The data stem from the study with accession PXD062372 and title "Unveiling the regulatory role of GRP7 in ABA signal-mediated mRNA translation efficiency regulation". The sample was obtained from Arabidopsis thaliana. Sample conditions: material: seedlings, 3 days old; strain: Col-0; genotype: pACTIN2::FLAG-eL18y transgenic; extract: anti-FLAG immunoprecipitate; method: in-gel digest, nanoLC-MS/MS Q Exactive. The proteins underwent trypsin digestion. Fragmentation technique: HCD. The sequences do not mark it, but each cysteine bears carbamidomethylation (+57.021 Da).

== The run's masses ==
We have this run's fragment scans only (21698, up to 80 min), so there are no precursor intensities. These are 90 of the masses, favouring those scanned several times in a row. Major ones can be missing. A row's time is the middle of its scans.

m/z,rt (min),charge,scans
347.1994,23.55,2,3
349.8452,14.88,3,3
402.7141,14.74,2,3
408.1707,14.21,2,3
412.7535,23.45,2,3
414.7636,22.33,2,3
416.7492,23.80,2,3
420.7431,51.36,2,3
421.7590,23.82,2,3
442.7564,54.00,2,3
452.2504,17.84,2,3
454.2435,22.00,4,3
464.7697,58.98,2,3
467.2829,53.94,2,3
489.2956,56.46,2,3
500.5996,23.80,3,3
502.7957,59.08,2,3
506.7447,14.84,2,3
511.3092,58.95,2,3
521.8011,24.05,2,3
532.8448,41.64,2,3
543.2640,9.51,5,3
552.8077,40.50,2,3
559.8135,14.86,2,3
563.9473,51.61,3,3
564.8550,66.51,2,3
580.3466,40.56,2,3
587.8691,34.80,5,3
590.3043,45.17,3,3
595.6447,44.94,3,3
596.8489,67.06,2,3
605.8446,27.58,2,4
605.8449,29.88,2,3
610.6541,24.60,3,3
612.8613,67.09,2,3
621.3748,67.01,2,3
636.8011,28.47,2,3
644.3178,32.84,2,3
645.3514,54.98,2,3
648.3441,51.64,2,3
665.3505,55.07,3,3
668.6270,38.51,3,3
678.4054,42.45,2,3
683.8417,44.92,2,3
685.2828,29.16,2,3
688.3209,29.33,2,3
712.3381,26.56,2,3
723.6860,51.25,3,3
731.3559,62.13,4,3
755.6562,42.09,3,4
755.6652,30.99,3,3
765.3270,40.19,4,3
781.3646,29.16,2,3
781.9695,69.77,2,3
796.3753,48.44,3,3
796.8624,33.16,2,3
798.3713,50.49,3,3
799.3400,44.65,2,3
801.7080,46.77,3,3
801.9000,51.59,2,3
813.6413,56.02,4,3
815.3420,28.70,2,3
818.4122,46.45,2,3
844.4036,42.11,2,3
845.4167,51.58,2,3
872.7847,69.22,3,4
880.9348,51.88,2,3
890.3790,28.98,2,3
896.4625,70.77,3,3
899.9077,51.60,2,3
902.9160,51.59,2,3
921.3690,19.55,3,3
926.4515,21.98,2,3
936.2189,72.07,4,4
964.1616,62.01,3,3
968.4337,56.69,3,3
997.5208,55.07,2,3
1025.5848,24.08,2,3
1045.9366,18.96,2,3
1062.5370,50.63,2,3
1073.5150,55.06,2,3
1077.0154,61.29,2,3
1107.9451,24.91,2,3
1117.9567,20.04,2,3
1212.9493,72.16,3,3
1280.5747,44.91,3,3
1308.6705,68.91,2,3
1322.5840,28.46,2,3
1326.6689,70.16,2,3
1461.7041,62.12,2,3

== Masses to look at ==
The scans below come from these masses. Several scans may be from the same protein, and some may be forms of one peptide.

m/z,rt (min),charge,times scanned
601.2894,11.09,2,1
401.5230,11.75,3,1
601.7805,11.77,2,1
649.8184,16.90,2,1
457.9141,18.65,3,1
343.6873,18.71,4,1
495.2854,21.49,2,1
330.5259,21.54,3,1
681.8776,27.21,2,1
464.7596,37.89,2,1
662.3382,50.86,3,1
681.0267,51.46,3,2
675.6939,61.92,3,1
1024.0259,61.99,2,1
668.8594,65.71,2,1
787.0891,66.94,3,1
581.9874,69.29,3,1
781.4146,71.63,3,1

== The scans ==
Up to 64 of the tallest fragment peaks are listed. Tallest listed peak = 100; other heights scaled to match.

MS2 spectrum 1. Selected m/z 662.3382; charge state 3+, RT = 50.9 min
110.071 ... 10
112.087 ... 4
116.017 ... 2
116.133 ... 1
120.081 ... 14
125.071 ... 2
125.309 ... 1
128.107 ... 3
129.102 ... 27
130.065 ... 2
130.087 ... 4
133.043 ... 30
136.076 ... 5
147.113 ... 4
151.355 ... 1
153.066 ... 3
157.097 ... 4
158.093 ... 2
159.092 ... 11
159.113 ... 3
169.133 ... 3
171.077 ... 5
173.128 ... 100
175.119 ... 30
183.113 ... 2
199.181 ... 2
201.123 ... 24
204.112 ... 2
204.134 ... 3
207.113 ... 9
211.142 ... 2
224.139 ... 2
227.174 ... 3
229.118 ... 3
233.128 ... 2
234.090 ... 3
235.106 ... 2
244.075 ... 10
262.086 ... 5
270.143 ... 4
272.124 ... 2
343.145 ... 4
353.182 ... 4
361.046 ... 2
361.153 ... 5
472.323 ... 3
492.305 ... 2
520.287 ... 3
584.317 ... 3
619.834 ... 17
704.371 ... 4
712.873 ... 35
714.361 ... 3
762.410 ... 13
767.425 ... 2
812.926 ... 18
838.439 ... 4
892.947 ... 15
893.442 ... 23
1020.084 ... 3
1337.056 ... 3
Leading candidate: SLCTVWAQHLSEELRR (confidence 99%)
Protein: Large ribosomal subunit protein uL3y (ARP2, P22738)
Peak annotations: 175.12 y1, 520.29 y8++, 584.32 y9++, 619.83 y10++, 712.87 y11++, 762.41 y12++, 812.93 y13++, 892.95 y14++, 201.12 b2, 361.15 b3, 158.09 y1-NH3, 183.11 b2-H2O, 343.15 b3-H2O, 173.13 a2, 234.09 internal-CT-CO, 244.08 internal-CT-H2O, 262.09 internal-CT, 110.07 imm H, 112.09 imm R-NH3, 133.04 imm C(cam), 159.09 imm W, 893.44 y14++ isotope

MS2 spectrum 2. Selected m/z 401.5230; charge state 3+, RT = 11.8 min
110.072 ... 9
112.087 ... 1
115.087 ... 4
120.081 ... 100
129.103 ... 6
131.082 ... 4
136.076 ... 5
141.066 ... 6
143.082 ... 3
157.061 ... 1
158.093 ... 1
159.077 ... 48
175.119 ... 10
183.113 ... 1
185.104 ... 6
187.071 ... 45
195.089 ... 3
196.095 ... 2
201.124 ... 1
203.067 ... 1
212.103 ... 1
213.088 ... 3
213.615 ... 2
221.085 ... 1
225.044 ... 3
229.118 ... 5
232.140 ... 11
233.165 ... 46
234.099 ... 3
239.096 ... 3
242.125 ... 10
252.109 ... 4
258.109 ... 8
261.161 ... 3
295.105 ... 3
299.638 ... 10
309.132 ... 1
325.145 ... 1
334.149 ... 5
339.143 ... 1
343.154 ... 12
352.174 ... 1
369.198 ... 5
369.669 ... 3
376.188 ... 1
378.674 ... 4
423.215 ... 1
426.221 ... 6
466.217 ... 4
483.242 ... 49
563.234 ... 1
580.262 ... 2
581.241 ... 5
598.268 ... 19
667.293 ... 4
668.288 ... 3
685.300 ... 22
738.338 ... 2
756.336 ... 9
Leading candidate: FIDAASN[+0.9840]GGHGR (confidence 99%)
Protein: Large ribosomal subunit protein uL3y (ARP2, P22738)
Peak annotations: 175.12 y1, 232.14 y2, 369.20 y3, 185.10 y3++, 426.22 y4, 213.62 y4++, 483.24 y5, 242.13 y5++, 598.27 y6, 299.64 y6++, 685.30 y7, 343.15 y7++, 756.34 y8, 378.67 y8++, 261.16 b2, 376.19 b3, 158.09 y1-NH3, 352.17 y3-NH3, 466.22 y5-NH3, 581.24 y6-NH3, 667.29 y7-H2O, 334.15 y7-H2O++, 369.67 y8-H2O++, 233.17 a2, 115.09 internal-AA-CO, 131.08 internal-AS-CO, 141.07 internal-AS-H2O, 143.08 internal-AA, 159.08 internal-AS, 187.07 internal-DA, 195.09 internal-GH, 201.12 internal-ID-CO, 203.07 internal-SN[+0.9840], 229.12 internal-ID, 252.11 internal-GGH, 258.11 internal-DAA, 309.13 internal-GGHG, 110.07 imm H, 112.09 imm R-NH3, 120.08 imm F

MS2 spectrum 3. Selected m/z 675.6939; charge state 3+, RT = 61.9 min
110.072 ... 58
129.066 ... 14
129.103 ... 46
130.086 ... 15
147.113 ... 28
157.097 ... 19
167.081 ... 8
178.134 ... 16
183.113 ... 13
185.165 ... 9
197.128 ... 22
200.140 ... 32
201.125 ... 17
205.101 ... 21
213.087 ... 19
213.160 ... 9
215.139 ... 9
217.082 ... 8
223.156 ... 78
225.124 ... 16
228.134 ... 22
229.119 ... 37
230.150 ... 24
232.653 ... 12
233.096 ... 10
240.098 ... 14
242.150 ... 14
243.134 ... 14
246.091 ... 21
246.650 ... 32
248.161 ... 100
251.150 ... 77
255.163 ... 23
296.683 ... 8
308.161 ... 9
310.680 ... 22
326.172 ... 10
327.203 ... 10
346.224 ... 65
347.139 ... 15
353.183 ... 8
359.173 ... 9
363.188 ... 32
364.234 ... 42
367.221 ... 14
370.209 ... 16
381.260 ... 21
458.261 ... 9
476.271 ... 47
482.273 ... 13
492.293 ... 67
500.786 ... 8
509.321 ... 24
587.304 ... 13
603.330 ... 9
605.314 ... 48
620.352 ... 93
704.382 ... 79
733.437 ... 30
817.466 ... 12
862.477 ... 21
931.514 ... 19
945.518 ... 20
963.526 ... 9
Leading candidate: HILQQLETMNIVELDTK (confidence 99%)
Protein: Small ribosomal subunit protein eS19z (RPS19A, Q9SGA6)
Peak annotations: 147.11 y1, 248.16 y2, 363.19 y3, 476.27 y4, 605.31 y5, 704.38 y6, 817.47 y7, 931.51 y8, 251.15 b2, 364.23 b3, 492.29 b4, 246.65 b4++, 620.35 b5, 310.68 b5++, 733.44 b6, 367.22 b6++, 862.48 b7, 963.53 b8, 129.10 y1-H2O, 130.09 y1-NH3, 230.15 y2-H2O, 458.26 y4-H2O, 587.30 y5-H2O, 346.22 b3-H2O, 603.33 b5-NH3, 945.52 b8-H2O, 223.16 a2, 185.17 internal-IV-CO, 200.14 internal-NI-CO, 201.13 internal-VE-CO, 205.10 internal-TM-CO, 213.16 internal-IV, 215.14 internal-LE-CO, 217.08 internal-DT, 225.12 internal-LE-H2O, 228.13 internal-NI, 229.12 internal-VE, 233.10 internal-TM, 242.15 internal-LQ, 243.13 internal-LE, 246.09 internal-MN, 327.20 internal-NIV, 347.14 internal-TMN, 359.17 internal-MNI, 370.21 internal-LQQ, 110.07 imm H

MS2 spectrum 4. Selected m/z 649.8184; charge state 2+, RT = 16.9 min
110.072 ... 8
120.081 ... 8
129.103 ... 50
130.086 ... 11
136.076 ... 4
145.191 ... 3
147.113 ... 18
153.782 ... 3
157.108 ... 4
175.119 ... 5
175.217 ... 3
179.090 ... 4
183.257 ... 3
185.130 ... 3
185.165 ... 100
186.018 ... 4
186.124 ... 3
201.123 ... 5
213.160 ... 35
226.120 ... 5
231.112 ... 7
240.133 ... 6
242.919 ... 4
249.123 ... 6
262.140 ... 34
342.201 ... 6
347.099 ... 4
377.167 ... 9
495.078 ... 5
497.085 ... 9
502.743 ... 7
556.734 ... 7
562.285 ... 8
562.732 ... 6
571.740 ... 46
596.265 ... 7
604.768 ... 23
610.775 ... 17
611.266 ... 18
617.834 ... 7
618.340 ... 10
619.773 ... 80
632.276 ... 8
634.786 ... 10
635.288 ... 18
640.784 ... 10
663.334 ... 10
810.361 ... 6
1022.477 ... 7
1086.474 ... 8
Leading candidate: LVEFM[+15.9949]TGKDDK (confidence 99%)
Protein: Large ribosomal subunit protein eL18x (RPL18C, Q940B0)
Peak annotations: 147.11 y1, 262.14 y2, 377.17 y3, 562.29 y5, 663.33 y6, 810.36 y7, 1086.47 y9, 213.16 b2, 342.20 b3, 129.10 y1-H2O, 130.09 y1-NH3, 1022.48 y9-CH4SO, 185.17 a2, 120.08 imm F

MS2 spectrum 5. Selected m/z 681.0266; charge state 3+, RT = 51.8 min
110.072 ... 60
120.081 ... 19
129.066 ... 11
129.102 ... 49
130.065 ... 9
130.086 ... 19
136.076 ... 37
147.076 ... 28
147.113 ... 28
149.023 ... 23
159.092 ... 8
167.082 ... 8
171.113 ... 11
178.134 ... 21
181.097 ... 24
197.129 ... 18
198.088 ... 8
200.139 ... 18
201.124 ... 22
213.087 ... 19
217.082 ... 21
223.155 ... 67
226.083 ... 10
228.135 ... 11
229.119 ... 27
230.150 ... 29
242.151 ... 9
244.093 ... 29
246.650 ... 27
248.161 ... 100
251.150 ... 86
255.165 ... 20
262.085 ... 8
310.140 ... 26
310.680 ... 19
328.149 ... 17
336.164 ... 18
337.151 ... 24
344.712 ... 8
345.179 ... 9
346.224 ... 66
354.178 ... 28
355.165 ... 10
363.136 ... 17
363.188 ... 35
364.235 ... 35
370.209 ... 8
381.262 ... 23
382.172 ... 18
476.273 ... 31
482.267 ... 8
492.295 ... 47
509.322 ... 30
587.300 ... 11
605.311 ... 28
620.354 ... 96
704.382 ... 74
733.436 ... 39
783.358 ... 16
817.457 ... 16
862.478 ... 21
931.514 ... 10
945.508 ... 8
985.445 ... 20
Relative to scan 3, the neutral mass is about 16.00 Da heavier. Shared peaks include scan 3's b7, y1, y2, y3, y4, y5, y6 and y8.
Leading candidate: HILQQLETM[+15.9949]NIVELDTK (confidence 99%)
Protein: Small ribosomal subunit protein eS19z (RPS19A, Q9SGA6)
Peak annotations: 147.11 y1, 248.16 y2, 363.19 y3, 476.27 y4, 605.31 y5, 704.38 y6, 931.51 y8, 251.15 b2, 364.24 b3, 492.30 b4, 246.65 b4++, 620.35 b5, 310.68 b5++, 733.44 b6, 862.48 b7, 482.27 b8++, 129.10 y1-H2O, 130.09 y1-NH3, 230.15 y2-H2O, 345.18 y3-H2O, 587.30 y5-H2O, 346.22 b3-H2O, 945.51 b8-H2O, 223.16 a2, 200.14 internal-NI-CO, 201.12 internal-VE-CO, 217.08 internal-DT, 228.14 internal-NI, 229.12 internal-VE, 242.15 internal-LQ, 262.09 internal-M[+15.9949]N, 363.14 internal-TM[+15.9949]N, 370.21 internal-LQQ, 110.07 imm H

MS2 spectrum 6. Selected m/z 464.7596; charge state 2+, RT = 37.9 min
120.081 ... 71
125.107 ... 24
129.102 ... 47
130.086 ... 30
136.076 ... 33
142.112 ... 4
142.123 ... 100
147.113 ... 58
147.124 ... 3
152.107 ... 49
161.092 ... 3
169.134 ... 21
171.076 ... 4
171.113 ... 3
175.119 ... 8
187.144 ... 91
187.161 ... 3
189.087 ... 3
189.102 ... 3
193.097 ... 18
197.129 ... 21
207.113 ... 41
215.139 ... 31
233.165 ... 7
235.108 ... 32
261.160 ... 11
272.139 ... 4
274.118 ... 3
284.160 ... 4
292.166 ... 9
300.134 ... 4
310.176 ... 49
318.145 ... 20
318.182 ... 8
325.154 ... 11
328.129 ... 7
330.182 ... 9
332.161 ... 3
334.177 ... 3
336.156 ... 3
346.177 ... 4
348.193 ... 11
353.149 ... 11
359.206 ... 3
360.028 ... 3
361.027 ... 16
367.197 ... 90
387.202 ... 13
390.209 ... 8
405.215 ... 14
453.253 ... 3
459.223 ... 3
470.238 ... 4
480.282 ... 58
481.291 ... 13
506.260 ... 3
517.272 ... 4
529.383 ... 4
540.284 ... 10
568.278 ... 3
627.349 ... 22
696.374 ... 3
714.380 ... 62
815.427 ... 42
Leading candidate: LTSFLGYK (confidence 99%)
Protein: Large ribosomal subunit protein uL3y (ARP2, P22738)
Peak annotations: 147.11 y1, 310.18 y2, 367.20 y3, 480.28 y4, 627.35 y5, 714.38 y6, 815.43 y7, 215.14 b2, 129.10 y1-H2O, 130.09 y1-NH3, 292.17 y2-H2O, 696.37 y6-H2O, 197.13 b2-H2O, 284.16 b3-H2O, 187.14 a2, 161.09 internal-TS-CO, 171.08 internal-TS-H2O, 171.11 internal-LG, 189.09 internal-TS, 207.11 internal-SF-CO, 233.17 internal-FL-CO, 235.11 internal-SF, 261.16 internal-FL, 318.15 internal-TSF-H2O, 318.18 internal-FLG, 330.18 internal-SFL-H2O, 334.18 internal-LGY, 336.16 internal-TSF, 348.19 internal-SFL, 405.22 internal-SFLG, 120.08 imm F, 136.08 imm Y

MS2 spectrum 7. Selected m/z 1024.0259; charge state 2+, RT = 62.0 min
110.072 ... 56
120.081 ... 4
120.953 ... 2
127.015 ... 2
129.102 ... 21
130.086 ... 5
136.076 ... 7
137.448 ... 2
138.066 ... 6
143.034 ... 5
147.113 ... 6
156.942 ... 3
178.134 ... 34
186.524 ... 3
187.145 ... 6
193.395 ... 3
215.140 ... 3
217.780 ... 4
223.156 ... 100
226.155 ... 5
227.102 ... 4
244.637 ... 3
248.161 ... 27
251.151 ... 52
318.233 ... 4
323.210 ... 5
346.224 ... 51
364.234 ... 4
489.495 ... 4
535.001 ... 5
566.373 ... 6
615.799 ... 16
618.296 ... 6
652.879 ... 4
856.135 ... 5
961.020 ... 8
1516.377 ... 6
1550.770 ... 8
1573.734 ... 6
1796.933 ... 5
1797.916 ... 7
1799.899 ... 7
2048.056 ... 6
Leading candidate: HILQQLETMNIVELDTK and a sodium ion in place of a proton (+21.982 Da), position not fixed by the fragments (confidence 40%); alternatively anything else (confidence 60%)
Protein: Small ribosomal subunit protein eS19z (RPS19A, Q9SGA6), if the peptide is right
Peak annotations: 147.11 y1, 248.16 y2, 251.15 b2, 364.23 b3, 615.80 b10++, 1799.90 b15, 129.10 y1-H2O, 130.09 y1-NH3, 346.22 b3-H2O, 223.16 a2, 110.07 imm H

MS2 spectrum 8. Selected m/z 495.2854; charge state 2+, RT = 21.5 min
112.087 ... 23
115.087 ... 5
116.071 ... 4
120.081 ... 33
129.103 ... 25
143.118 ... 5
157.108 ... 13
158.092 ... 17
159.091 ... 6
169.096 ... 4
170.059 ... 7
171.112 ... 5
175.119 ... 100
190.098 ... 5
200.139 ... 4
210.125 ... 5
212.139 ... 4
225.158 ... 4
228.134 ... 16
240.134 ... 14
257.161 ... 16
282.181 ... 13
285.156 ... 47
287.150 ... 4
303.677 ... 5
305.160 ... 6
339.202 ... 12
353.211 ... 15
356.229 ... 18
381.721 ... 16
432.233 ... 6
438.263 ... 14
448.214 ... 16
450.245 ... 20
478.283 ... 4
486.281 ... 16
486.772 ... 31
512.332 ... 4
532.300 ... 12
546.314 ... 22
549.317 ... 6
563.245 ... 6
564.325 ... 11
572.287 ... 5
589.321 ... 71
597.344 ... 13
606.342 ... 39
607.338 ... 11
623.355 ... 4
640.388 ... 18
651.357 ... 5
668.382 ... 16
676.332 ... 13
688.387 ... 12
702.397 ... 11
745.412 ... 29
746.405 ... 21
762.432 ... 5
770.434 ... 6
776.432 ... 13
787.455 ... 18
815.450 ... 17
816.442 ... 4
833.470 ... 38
Leading candidate: GGLGVGAFRR (confidence 90%)
Protein: Small ribosomal subunit protein eS19z (RPS19A, Q9SGA6) (or a close relative)
Peak annotations: 175.12 y1, 478.28 y3, 549.32 y4, 606.34 y5, 303.68 y5++, 353.21 y6++, 762.43 y7, 381.72 y7++, 438.26 y8++, 228.13 b3, 285.16 b4, 815.45 b9, 157.11 y1-H2O, 158.09 y1-NH3, 532.30 y4-NH3, 589.32 y5-NH3, 688.39 y6-NH3, 745.41 y7-NH3, 210.13 b3-H2O, 200.14 a3, 257.16 a4, 787.46 a9, 486.28 prec-H2O++, 486.77 prec-NH3++, 143.12 internal-GL-CO, 171.11 internal-GL, 432.23 internal-GAFR, 112.09 imm R-NH3, 120.08 imm F

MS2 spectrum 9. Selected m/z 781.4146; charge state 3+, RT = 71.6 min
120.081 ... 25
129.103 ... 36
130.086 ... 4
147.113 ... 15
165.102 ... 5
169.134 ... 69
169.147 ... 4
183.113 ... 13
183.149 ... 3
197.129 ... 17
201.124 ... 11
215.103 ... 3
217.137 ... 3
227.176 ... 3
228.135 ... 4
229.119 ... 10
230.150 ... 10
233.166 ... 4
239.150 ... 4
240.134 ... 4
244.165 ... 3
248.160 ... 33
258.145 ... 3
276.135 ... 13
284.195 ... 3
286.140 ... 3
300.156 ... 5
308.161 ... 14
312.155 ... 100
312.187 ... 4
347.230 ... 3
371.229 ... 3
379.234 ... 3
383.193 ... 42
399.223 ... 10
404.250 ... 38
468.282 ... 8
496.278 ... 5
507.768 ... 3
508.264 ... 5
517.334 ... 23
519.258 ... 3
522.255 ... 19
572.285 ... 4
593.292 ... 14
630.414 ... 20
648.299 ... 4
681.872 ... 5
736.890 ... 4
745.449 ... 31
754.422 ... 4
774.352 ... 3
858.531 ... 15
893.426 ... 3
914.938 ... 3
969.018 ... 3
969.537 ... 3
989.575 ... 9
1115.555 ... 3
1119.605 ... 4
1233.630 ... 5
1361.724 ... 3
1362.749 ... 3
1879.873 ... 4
Leading candidate: [-17.0265]-QVPVDAIFQKDEMIDIIGVTK (confidence 99%)
Protein: Large ribosomal subunit protein uL3y (ARP2, P22738)
Peak annotations: 147.11 y1, 248.16 y2, 347.23 y3, 404.25 y4, 517.33 y5, 630.41 y6, 745.45 y7, 858.53 y8, 989.58 y9, 1233.63 y11, 1361.72 y12, 308.16 b3, 522.26 b5, 593.29 b6, 129.10 y1-H2O, 130.09 y1-NH3, 230.15 y2-H2O, 736.89 y13-NH3++, 183.11 a2, 169.13 internal-VP-CO, 197.13 internal-VP, 201.12 internal-VT, 215.10 internal-VD, 227.18 internal-II, 229.12 internal-ID, 240.13 internal-GVT-H2O, 258.15 internal-GVT, 276.14 internal-FQ, 284.20 internal-IIG, 286.14 internal-VDA, 300.16 internal-DAI, 312.16 internal-PVD, 371.23 internal-IGVT, 383.19 internal-PVDA, 399.22 internal-VDAI, 496.28 internal-PVDAI, 519.26 internal-FQKD, 120.08 imm F

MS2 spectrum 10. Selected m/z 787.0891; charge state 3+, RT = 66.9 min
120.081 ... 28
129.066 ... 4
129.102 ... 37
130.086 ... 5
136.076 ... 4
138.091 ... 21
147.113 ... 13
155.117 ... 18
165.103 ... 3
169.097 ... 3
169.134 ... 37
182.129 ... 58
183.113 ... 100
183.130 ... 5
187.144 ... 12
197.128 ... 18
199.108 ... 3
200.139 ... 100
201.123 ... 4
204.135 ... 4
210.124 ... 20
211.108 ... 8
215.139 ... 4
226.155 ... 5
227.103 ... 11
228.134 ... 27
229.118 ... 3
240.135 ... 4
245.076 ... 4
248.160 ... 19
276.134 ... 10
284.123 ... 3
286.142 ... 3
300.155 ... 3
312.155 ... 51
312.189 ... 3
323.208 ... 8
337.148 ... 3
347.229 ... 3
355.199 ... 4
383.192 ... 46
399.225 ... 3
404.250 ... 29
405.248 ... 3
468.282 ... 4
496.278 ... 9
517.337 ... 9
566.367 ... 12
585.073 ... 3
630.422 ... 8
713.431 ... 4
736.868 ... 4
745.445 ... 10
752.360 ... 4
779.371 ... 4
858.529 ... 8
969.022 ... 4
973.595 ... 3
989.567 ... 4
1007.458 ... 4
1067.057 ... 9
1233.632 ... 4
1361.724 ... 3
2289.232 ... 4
Against scan 9, the neutral mass is about 17.02 Da heavier. The peaks in common include scan 9's y4, y5, y6, y7, y8, y9, y11 and y12.
Leading candidate: QVPVDAIFQKDEMIDIIGVTK (confidence 99%)
Protein: Large ribosomal subunit protein uL3y (ARP2, P22738)
Peak annotations: 147.11 y1, 248.16 y2, 347.23 y3, 404.25 y4, 517.34 y5, 630.42 y6, 745.45 y7, 858.53 y8, 989.57 y9, 1233.63 y11, 1361.72 y12, 228.13 b2, 129.10 y1-H2O, 130.09 y1-NH3, 210.12 b2-H2O, 211.11 b2-NH3, 200.14 a2, 300.16 internal-DAI, 312.16 internal-PVD, 383.19 internal-PVDA, 399.23 internal-VDAI, 496.28 internal-PVDAI, 120.08 imm F

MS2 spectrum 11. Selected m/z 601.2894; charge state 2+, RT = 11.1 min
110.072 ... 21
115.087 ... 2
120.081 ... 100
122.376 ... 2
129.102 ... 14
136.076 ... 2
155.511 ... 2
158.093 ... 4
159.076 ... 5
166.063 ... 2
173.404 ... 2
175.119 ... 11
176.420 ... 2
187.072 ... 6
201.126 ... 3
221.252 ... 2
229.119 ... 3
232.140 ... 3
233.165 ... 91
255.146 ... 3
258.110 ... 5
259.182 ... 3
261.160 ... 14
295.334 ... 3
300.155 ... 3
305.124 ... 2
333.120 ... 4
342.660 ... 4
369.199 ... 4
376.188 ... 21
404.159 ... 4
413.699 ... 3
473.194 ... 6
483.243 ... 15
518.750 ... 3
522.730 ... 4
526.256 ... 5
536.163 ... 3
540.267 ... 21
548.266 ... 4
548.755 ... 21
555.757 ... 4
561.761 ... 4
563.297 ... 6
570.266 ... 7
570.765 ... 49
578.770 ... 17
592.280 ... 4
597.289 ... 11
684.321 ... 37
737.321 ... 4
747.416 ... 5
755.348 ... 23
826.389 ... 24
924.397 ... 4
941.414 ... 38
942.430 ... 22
Against scan 2, this peptide measures about 0.98 Da lighter. Shared peaks include that scan's b2, b3, y1, y2, y3 and y5. Moved by the same mass, divided by the ion's charge: that scan's y6 to 597.29, y7 to 684.32, y7++ to 342.66, y8 to 755.35.
Leading candidate: FIDAASNGGHGR (confidence 99%)
Protein: Large ribosomal subunit protein uL3y (ARP2, P22738)
Peak annotations: 175.12 y1, 232.14 y2, 369.20 y3, 483.24 y5, 597.29 y6, 684.32 y7, 342.66 y7++, 755.35 y8, 826.39 y9, 413.70 y9++, 941.41 y10, 261.16 b2, 376.19 b3, 158.09 y1-NH3, 924.40 y10-NH3, 518.75 y11-H2O++, 233.17 a2, 592.28 prec-H2O++, 159.08 internal-AS, 187.07 internal-DA, 229.12 internal-ID, 258.11 internal-DAA, 300.16 internal-IDA, 110.07 imm H, 120.08 imm F

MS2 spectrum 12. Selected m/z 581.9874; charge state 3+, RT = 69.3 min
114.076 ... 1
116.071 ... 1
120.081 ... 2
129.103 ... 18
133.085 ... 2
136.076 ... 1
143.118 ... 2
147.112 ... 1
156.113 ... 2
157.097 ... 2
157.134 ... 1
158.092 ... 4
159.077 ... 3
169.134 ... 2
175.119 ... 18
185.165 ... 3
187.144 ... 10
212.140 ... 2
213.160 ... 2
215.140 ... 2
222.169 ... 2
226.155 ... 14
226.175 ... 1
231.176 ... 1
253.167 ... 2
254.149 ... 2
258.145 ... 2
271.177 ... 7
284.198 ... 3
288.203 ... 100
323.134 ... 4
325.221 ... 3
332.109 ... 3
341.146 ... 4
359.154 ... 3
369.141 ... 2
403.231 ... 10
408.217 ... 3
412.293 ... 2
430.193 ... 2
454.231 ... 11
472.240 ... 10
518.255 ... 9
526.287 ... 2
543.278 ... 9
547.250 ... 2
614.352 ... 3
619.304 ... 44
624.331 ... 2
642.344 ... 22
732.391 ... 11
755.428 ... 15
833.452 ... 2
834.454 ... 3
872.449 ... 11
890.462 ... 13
Leading candidate: DDKIAVLVGTITDDLR (confidence 99%)
Protein: Large ribosomal subunit protein eL18x (RPL18C, Q940B0)
Peak annotations: 175.12 y1, 288.20 y2, 403.23 y3, 518.26 y4, 619.30 y5, 732.39 y6, 833.45 y7, 890.46 y8, 359.15 b3, 472.24 b4, 543.28 b5, 642.34 b6, 755.43 b7, 158.09 y1-NH3, 271.18 y2-NH3, 408.22 y7-H2O++, 872.45 y8-H2O, 341.15 b3-H2O, 454.23 b4-H2O, 624.33 b6-H2O, 614.35 a6, 129.10 internal-VG-CO, 157.10 internal-VG, 159.08 internal-GT, 185.17 internal-VL-CO, 187.14 internal-TI-CO, 213.16 internal-VL, 215.14 internal-TI, 258.15 internal-VGT, 284.20 internal-IAV, 332.11 internal-TDD, 412.29 internal-KIAV

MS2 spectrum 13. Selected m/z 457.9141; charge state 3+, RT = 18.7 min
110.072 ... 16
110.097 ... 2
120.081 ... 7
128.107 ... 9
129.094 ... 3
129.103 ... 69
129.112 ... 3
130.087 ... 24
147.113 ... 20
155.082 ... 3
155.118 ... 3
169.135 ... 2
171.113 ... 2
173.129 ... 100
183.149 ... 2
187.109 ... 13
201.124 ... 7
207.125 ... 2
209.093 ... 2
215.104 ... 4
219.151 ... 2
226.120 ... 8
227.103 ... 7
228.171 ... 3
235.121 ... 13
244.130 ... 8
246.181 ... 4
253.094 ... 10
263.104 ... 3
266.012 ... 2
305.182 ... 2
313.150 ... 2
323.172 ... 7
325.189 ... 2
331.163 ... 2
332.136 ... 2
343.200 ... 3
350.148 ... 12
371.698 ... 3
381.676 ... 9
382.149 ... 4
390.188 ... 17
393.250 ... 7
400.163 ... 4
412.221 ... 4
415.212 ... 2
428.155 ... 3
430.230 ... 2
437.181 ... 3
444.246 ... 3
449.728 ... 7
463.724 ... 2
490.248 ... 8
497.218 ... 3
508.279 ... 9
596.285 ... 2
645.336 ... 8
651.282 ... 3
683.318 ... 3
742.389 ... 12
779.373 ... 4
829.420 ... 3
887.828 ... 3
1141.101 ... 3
Leading candidate: TVKDVSPHDFVK (confidence 99%)
Protein: Small ribosomal subunit protein eS19z (RPS19A, Q9SGA6) (or a close relative)
Peak annotations: 147.11 y1, 246.18 y2, 393.25 y3, 508.28 y4, 645.34 y5, 323.17 y5++, 742.39 y6, 371.70 y6++, 829.42 y7, 415.21 y7++, 201.12 b2, 444.25 b4, 490.25 b9++, 129.10 y1-H2O, 130.09 y1-NH3, 228.17 y2-H2O, 173.13 a2, 187.11 internal-VS, 207.13 internal-PH-CO, 215.10 internal-DV, 235.12 internal-PH, 244.13 internal-KD, 253.09 internal-HD, 263.10 internal-DF, 343.20 internal-VKD, 350.15 internal-PHD, 400.16 internal-HDF, 430.23 internal-KDVS, 437.18 internal-SPHD, 497.22 internal-PHDF, 596.29 internal-PHDFV, 110.07 imm H, 120.08 imm F

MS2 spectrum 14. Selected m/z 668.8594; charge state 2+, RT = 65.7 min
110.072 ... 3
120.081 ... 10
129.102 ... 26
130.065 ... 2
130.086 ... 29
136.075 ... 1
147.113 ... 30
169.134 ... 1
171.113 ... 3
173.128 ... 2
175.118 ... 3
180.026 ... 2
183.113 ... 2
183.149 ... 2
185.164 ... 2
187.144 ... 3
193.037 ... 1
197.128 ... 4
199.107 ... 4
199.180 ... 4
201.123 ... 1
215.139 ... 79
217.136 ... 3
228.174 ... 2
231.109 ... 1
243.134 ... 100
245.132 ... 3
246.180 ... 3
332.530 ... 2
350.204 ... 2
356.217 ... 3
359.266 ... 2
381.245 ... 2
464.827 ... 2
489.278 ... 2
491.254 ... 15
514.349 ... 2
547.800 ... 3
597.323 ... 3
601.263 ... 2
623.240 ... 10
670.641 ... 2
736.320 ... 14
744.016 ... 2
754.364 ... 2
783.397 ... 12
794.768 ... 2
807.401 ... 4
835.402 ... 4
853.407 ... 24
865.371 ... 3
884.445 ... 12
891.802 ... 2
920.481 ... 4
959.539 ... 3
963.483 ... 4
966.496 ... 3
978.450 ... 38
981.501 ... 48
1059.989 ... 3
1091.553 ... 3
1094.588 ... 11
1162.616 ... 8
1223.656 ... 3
Leading candidate: IELPTWTDIVK and a sodium ion in place of a proton (+21.982 Da), position not fixed by the fragments (confidence 90%)
Protein: Small ribosomal subunit protein eS19z (RPS19A, Q9SGA6)
Peak annotations: 147.11 y1, 246.18 y2, 359.27 y3, 597.32 y5, 783.40 y6, 884.45 y7, 981.50 y8, 491.25 y8++, 1094.59 y9, 547.80 y9++, 243.13 b2, 356.22 b3, 978.45 b8, 1091.55 b9, 129.10 y1-H2O, 130.09 y1-NH3, 963.48 y8-H2O, 215.14 a2, 171.11 internal-PT-CO, 199.11 internal-PT, 623.24 internal-PTWTD[+21.9819]

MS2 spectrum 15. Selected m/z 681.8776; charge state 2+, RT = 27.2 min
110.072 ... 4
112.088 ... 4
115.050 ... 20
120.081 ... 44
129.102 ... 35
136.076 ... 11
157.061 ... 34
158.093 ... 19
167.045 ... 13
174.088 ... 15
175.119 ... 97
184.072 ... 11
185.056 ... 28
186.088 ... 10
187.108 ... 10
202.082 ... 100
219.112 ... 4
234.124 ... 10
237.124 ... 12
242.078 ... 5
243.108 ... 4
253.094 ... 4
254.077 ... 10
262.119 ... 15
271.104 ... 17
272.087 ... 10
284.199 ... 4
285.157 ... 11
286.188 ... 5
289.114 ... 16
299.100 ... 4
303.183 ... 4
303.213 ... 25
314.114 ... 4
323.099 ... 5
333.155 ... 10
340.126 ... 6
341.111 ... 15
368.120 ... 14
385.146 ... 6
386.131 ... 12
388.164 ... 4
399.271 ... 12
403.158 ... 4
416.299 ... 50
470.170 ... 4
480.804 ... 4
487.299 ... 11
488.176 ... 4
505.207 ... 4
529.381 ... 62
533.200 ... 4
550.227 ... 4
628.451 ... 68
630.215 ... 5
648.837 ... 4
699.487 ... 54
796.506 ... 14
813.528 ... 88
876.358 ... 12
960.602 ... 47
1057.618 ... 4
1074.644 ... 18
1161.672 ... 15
Leading candidate: SNSNFNAVILKR (confidence 99%)
Protein: Large ribosomal subunit protein eL18x (RPL18C, Q940B0)
Peak annotations: 175.12 y1, 303.21 y2, 416.30 y3, 529.38 y4, 628.45 y5, 699.49 y6, 813.53 y7, 960.60 y8, 480.80 y8++, 1074.64 y9, 1161.67 y10, 202.08 b2, 289.11 b3, 403.16 b4, 550.23 b5, 158.09 y1-NH3, 286.19 y2-NH3, 399.27 y3-NH3, 796.51 y7-NH3, 1057.62 y9-NH3, 184.07 b2-H2O, 185.06 b2-NH3, 271.10 b3-H2O, 272.09 b3-NH3, 385.15 b4-H2O, 386.13 b4-NH3, 533.20 b5-NH3, 174.09 a2, 186.09 internal-NA, 234.12 internal-NF-CO, 262.12 internal-NF, 284.20 internal-AVI, 285.16 internal-NAV, 333.16 internal-FNA, 112.09 imm R-NH3, 120.08 imm F

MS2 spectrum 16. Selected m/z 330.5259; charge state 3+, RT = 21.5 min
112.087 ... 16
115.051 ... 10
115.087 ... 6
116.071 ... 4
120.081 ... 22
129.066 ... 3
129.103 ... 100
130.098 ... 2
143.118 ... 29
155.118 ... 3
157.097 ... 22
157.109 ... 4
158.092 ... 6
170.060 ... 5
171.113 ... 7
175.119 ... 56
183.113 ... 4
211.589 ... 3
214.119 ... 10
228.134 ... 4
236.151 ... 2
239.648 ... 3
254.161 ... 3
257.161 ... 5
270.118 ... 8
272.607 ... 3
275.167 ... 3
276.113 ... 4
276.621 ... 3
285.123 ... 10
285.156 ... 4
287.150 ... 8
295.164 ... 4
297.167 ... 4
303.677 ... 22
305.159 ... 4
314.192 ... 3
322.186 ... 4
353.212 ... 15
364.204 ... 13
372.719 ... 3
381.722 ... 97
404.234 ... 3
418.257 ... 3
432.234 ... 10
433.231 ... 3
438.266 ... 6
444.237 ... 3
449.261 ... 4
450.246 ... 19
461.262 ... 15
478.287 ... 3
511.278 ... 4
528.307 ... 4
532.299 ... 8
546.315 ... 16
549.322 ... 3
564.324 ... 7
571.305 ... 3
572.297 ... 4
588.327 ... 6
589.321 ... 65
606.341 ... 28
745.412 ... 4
Same neutral mass as scan 8, in a different charge state and at about the same time. Recurring here: that scan's y1, y3, y4, y5, y5++, y6++, y7++ and y8++.
Leading candidate: GGLGVGAFRR (confidence 99%)
Protein: Small ribosomal subunit protein eS19z (RPS19A, Q9SGA6) (or a close relative)
Peak annotations: 175.12 y1, 478.29 y3, 239.65 y3++, 549.32 y4, 275.17 y4++, 606.34 y5, 303.68 y5++, 353.21 y6++, 381.72 y7++, 438.27 y8++, 115.05 b2, 228.13 b3, 285.16 b4, 157.11 y1-H2O, 158.09 y1-NH3, 314.19 y2-NH3, 461.26 y3-NH3, 532.30 y4-NH3, 589.32 y5-NH3, 295.16 y5-NH3++, 745.41 y7-NH3, 257.16 a4, 129.07 internal-GA, 129.10 internal-GV-CO, 143.12 internal-GL-CO, 157.10 internal-GV, 171.11 internal-GL, 214.12 internal-GVG, 432.23 internal-GAFR, 112.09 imm R-NH3, 120.08 imm F

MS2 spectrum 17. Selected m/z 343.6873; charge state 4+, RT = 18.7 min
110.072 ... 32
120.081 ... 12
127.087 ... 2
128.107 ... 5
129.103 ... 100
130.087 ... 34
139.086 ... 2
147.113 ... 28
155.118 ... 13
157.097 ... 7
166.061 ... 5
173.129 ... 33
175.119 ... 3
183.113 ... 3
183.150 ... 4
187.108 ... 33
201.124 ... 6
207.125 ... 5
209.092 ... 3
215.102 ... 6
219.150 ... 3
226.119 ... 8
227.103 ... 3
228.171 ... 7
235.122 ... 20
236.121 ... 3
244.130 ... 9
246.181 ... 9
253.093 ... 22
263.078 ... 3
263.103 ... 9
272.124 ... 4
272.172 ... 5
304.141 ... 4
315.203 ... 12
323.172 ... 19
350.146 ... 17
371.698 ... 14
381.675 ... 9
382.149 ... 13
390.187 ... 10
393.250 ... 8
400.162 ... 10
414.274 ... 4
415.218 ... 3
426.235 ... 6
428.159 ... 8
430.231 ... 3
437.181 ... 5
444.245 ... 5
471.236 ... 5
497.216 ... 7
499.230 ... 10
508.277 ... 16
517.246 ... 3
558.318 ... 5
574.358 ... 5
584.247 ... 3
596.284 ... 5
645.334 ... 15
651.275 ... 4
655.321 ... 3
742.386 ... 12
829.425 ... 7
The same neutral mass as scan 13, at another charge and at about the same time. Recurring here: scan 13's y3, y4, y5, y5++, y6, y6++, y7 and y7++.
Leading candidate: TVKDVSPHDFVK (confidence 99%)
Protein: Small ribosomal subunit protein eS19z (RPS19A, Q9SGA6) (or a close relative)
Peak annotations: 147.11 y1, 246.18 y2, 393.25 y3, 508.28 y4, 645.33 y5, 323.17 y5++, 742.39 y6, 371.70 y6++, 829.43 y7, 415.22 y7++, 201.12 b2, 444.25 b4, 129.10 y1-H2O, 130.09 y1-NH3, 228.17 y2-H2O, 183.11 b2-H2O, 426.24 b4-H2O, 173.13 a2, 350.15 internal-PHD, 400.16 internal-HDF, 430.23 internal-KDVS, 437.18 internal-SPHD, 497.22 internal-PHDF, 499.23 internal-HDFV, 596.28 internal-PHDFV, 110.07 imm H, 120.08 imm F

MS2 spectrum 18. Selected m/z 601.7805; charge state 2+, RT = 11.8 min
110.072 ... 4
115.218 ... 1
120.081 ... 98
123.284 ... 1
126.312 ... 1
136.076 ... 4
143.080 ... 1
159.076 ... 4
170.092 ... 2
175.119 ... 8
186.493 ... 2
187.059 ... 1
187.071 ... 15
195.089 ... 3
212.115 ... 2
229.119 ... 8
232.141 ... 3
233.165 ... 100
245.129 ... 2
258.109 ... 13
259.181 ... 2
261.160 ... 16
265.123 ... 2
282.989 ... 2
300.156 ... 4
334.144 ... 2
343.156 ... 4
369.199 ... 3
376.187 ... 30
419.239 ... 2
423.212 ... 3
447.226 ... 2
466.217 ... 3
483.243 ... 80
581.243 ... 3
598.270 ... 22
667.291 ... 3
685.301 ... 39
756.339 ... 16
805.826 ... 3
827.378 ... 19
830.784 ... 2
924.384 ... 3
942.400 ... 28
Same neutral mass as scan 2, at another charge and at about the same time. Recurring here: scan 2's y1, y2, y3, y5, y6, y7, y7++ and y8.
Leading candidate: FIDAASN[+0.9840]GGHGR (confidence 99%)
Protein: Large ribosomal subunit protein uL3y (ARP2, P22738)
Peak annotations: 175.12 y1, 232.14 y2, 369.20 y3, 483.24 y5, 598.27 y6, 685.30 y7, 343.16 y7++, 756.34 y8, 827.38 y9, 942.40 y10, 261.16 b2, 376.19 b3, 447.23 b4, 466.22 y5-NH3, 581.24 y6-NH3, 667.29 y7-H2O, 233.17 a2, 143.08 internal-AA, 159.08 internal-AS, 187.07 internal-DA, 195.09 internal-GH, 229.12 internal-ID, 258.11 internal-DAA, 300.16 internal-IDA, 110.07 imm H, 120.08 imm F

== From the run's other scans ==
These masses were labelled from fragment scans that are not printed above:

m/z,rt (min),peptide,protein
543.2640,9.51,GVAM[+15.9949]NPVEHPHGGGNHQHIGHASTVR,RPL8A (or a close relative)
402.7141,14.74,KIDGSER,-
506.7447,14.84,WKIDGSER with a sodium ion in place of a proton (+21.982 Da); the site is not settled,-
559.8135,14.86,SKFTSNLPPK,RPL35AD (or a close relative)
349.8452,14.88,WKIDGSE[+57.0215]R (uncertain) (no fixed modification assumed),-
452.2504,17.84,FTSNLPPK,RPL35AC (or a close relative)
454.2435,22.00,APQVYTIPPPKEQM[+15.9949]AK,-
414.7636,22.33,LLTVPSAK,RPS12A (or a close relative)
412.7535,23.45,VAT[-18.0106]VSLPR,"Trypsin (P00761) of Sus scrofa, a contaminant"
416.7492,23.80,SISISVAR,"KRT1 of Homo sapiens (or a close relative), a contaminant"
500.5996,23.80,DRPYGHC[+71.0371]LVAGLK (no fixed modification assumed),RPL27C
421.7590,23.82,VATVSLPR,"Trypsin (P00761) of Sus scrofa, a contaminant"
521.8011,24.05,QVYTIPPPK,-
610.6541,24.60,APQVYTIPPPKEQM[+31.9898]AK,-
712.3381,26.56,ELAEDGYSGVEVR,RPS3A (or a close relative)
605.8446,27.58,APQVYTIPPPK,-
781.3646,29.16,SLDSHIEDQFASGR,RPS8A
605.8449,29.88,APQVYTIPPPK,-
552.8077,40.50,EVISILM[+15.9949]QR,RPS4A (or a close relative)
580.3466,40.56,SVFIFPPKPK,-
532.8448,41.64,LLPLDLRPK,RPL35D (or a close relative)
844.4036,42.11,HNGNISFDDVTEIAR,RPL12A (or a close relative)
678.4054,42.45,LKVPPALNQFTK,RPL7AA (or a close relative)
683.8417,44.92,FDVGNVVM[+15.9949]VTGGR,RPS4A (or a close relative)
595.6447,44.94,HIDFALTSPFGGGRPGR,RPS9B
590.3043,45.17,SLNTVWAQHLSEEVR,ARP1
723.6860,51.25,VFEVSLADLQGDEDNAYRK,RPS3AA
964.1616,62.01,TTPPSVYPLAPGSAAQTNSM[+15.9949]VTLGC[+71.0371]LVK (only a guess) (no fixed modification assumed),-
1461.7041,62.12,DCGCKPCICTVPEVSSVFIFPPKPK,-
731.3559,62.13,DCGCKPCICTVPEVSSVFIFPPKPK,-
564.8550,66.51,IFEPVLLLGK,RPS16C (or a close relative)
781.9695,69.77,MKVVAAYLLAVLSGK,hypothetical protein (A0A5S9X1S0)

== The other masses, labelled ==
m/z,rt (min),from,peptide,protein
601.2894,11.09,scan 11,FIDAASNGGHGR,ARP2
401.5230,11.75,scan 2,FIDAASN[+0.9840]GGHGR,ARP2
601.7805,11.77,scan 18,FIDAASN[+0.9840]GGHGR,ARP2
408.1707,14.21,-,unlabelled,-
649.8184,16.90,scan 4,LVEFM[+15.9949]TGKDDK,RPL18C
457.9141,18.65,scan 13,TVKDVSPHDFVK,RPS19A (or a close relative)
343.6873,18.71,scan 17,TVKDVSPHDFVK,RPS19A (or a close relative)
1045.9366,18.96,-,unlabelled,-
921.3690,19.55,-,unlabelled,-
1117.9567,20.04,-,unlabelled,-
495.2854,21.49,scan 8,GGLGVGAFRR,RPS19A (or a close relative)
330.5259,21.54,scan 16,GGLGVGAFRR,RPS19A (or a close relative)
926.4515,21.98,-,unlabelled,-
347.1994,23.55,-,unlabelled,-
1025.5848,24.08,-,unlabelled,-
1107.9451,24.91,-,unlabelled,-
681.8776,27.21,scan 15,SNSNFNAVILKR,RPL18C
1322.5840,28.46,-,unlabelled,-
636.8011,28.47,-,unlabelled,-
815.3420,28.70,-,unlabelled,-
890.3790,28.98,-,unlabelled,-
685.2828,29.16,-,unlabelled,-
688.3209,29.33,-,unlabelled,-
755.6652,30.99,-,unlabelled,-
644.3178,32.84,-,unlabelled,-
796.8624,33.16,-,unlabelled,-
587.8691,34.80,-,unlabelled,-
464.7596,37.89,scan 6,LTSFLGYK,ARP2
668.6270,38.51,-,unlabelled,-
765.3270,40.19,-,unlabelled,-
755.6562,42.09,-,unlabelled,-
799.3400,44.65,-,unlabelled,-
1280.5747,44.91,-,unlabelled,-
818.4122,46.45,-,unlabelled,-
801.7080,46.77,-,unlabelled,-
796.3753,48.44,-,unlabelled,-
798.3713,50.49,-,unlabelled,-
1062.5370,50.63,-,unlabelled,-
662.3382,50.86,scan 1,SLCTVWAQHLSEELRR,ARP2
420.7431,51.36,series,"probably an ethoxylated polymer, in a series with steps of C2H4O",-
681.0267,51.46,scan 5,HILQQLETM[+15.9949]NIVELDTK,RPS19A
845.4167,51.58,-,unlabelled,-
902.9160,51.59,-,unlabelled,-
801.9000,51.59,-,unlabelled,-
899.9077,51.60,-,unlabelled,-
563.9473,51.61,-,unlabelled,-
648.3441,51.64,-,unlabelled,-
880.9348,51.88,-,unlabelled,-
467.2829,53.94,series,"probably an ethoxylated polymer, in a series with steps of C2H4O",-
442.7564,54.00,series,"probably an ethoxylated polymer, in a series with steps of C2H4O",-
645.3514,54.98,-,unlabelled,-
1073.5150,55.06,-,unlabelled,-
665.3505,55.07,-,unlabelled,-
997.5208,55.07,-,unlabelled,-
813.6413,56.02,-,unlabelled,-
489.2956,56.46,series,"probably an ethoxylated polymer, in a series with steps of C2H4O",-
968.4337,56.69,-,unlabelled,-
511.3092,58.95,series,"probably an ethoxylated polymer, in a series with steps of C2H4O",-
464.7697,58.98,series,"probably an ethoxylated polymer, in a series with steps of C2H4O",-
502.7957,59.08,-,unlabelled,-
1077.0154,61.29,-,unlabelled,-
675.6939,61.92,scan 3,HILQQLETMNIVELDTK,RPS19A
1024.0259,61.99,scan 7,HILQQLETMNIVELDTK with a sodium ion in place of a proton (+21.982 Da); the site is not settled (only a guess),"RPS19A, if the peptide is right"
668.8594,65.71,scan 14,IELPTWTDIVK + a sodium ion in place of a proton (+21.982 Da) (site open),RPS19A
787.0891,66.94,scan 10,QVPVDAIFQKDEMIDIIGVTK,ARP2
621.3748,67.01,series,"probably an ethoxylated polymer, in a series with steps of C2H4O",-
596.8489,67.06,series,"probably an ethoxylated polymer, in a series with steps of C2H4O",-
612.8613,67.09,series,"probably an ethoxylated polymer, in a series with steps of C2H4O",-
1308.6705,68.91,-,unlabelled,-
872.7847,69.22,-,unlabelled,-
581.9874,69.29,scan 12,DDKIAVLVGTITDDLR,RPL18C
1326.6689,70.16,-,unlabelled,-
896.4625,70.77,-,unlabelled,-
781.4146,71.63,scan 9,[-17.0265]-QVPVDAIFQKDEMIDIIGVTK,ARP2
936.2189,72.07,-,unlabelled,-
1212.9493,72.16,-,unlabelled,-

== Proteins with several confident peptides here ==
- Scans 1, 2, 6, 9, 10, 11 and 18: 4 peptides of Large ribosomal subunit protein uL3y (ARP2, P22738). These scans cover residues 43-50, 101-116, 205-225 and 362-373 of its 390 residues.
- Scans 3, 5, 8, 13, 14, 16 and 17: 4 peptides of Small ribosomal subunit protein eS19z (RPS19A, Q9SGA6). These scans cover residues 6-17, 29-39, 69-78 and 103-119 of its 143 residues. 2 of the peptides could also come from a close relative. Scan 7 may belong here too.
- Scans 4, 12 and 15: 3 peptides of Large ribosomal subunit protein eL18x (RPL18C, Q940B0). These scans cover residues 40-51 and 67-90 of its 187 residues.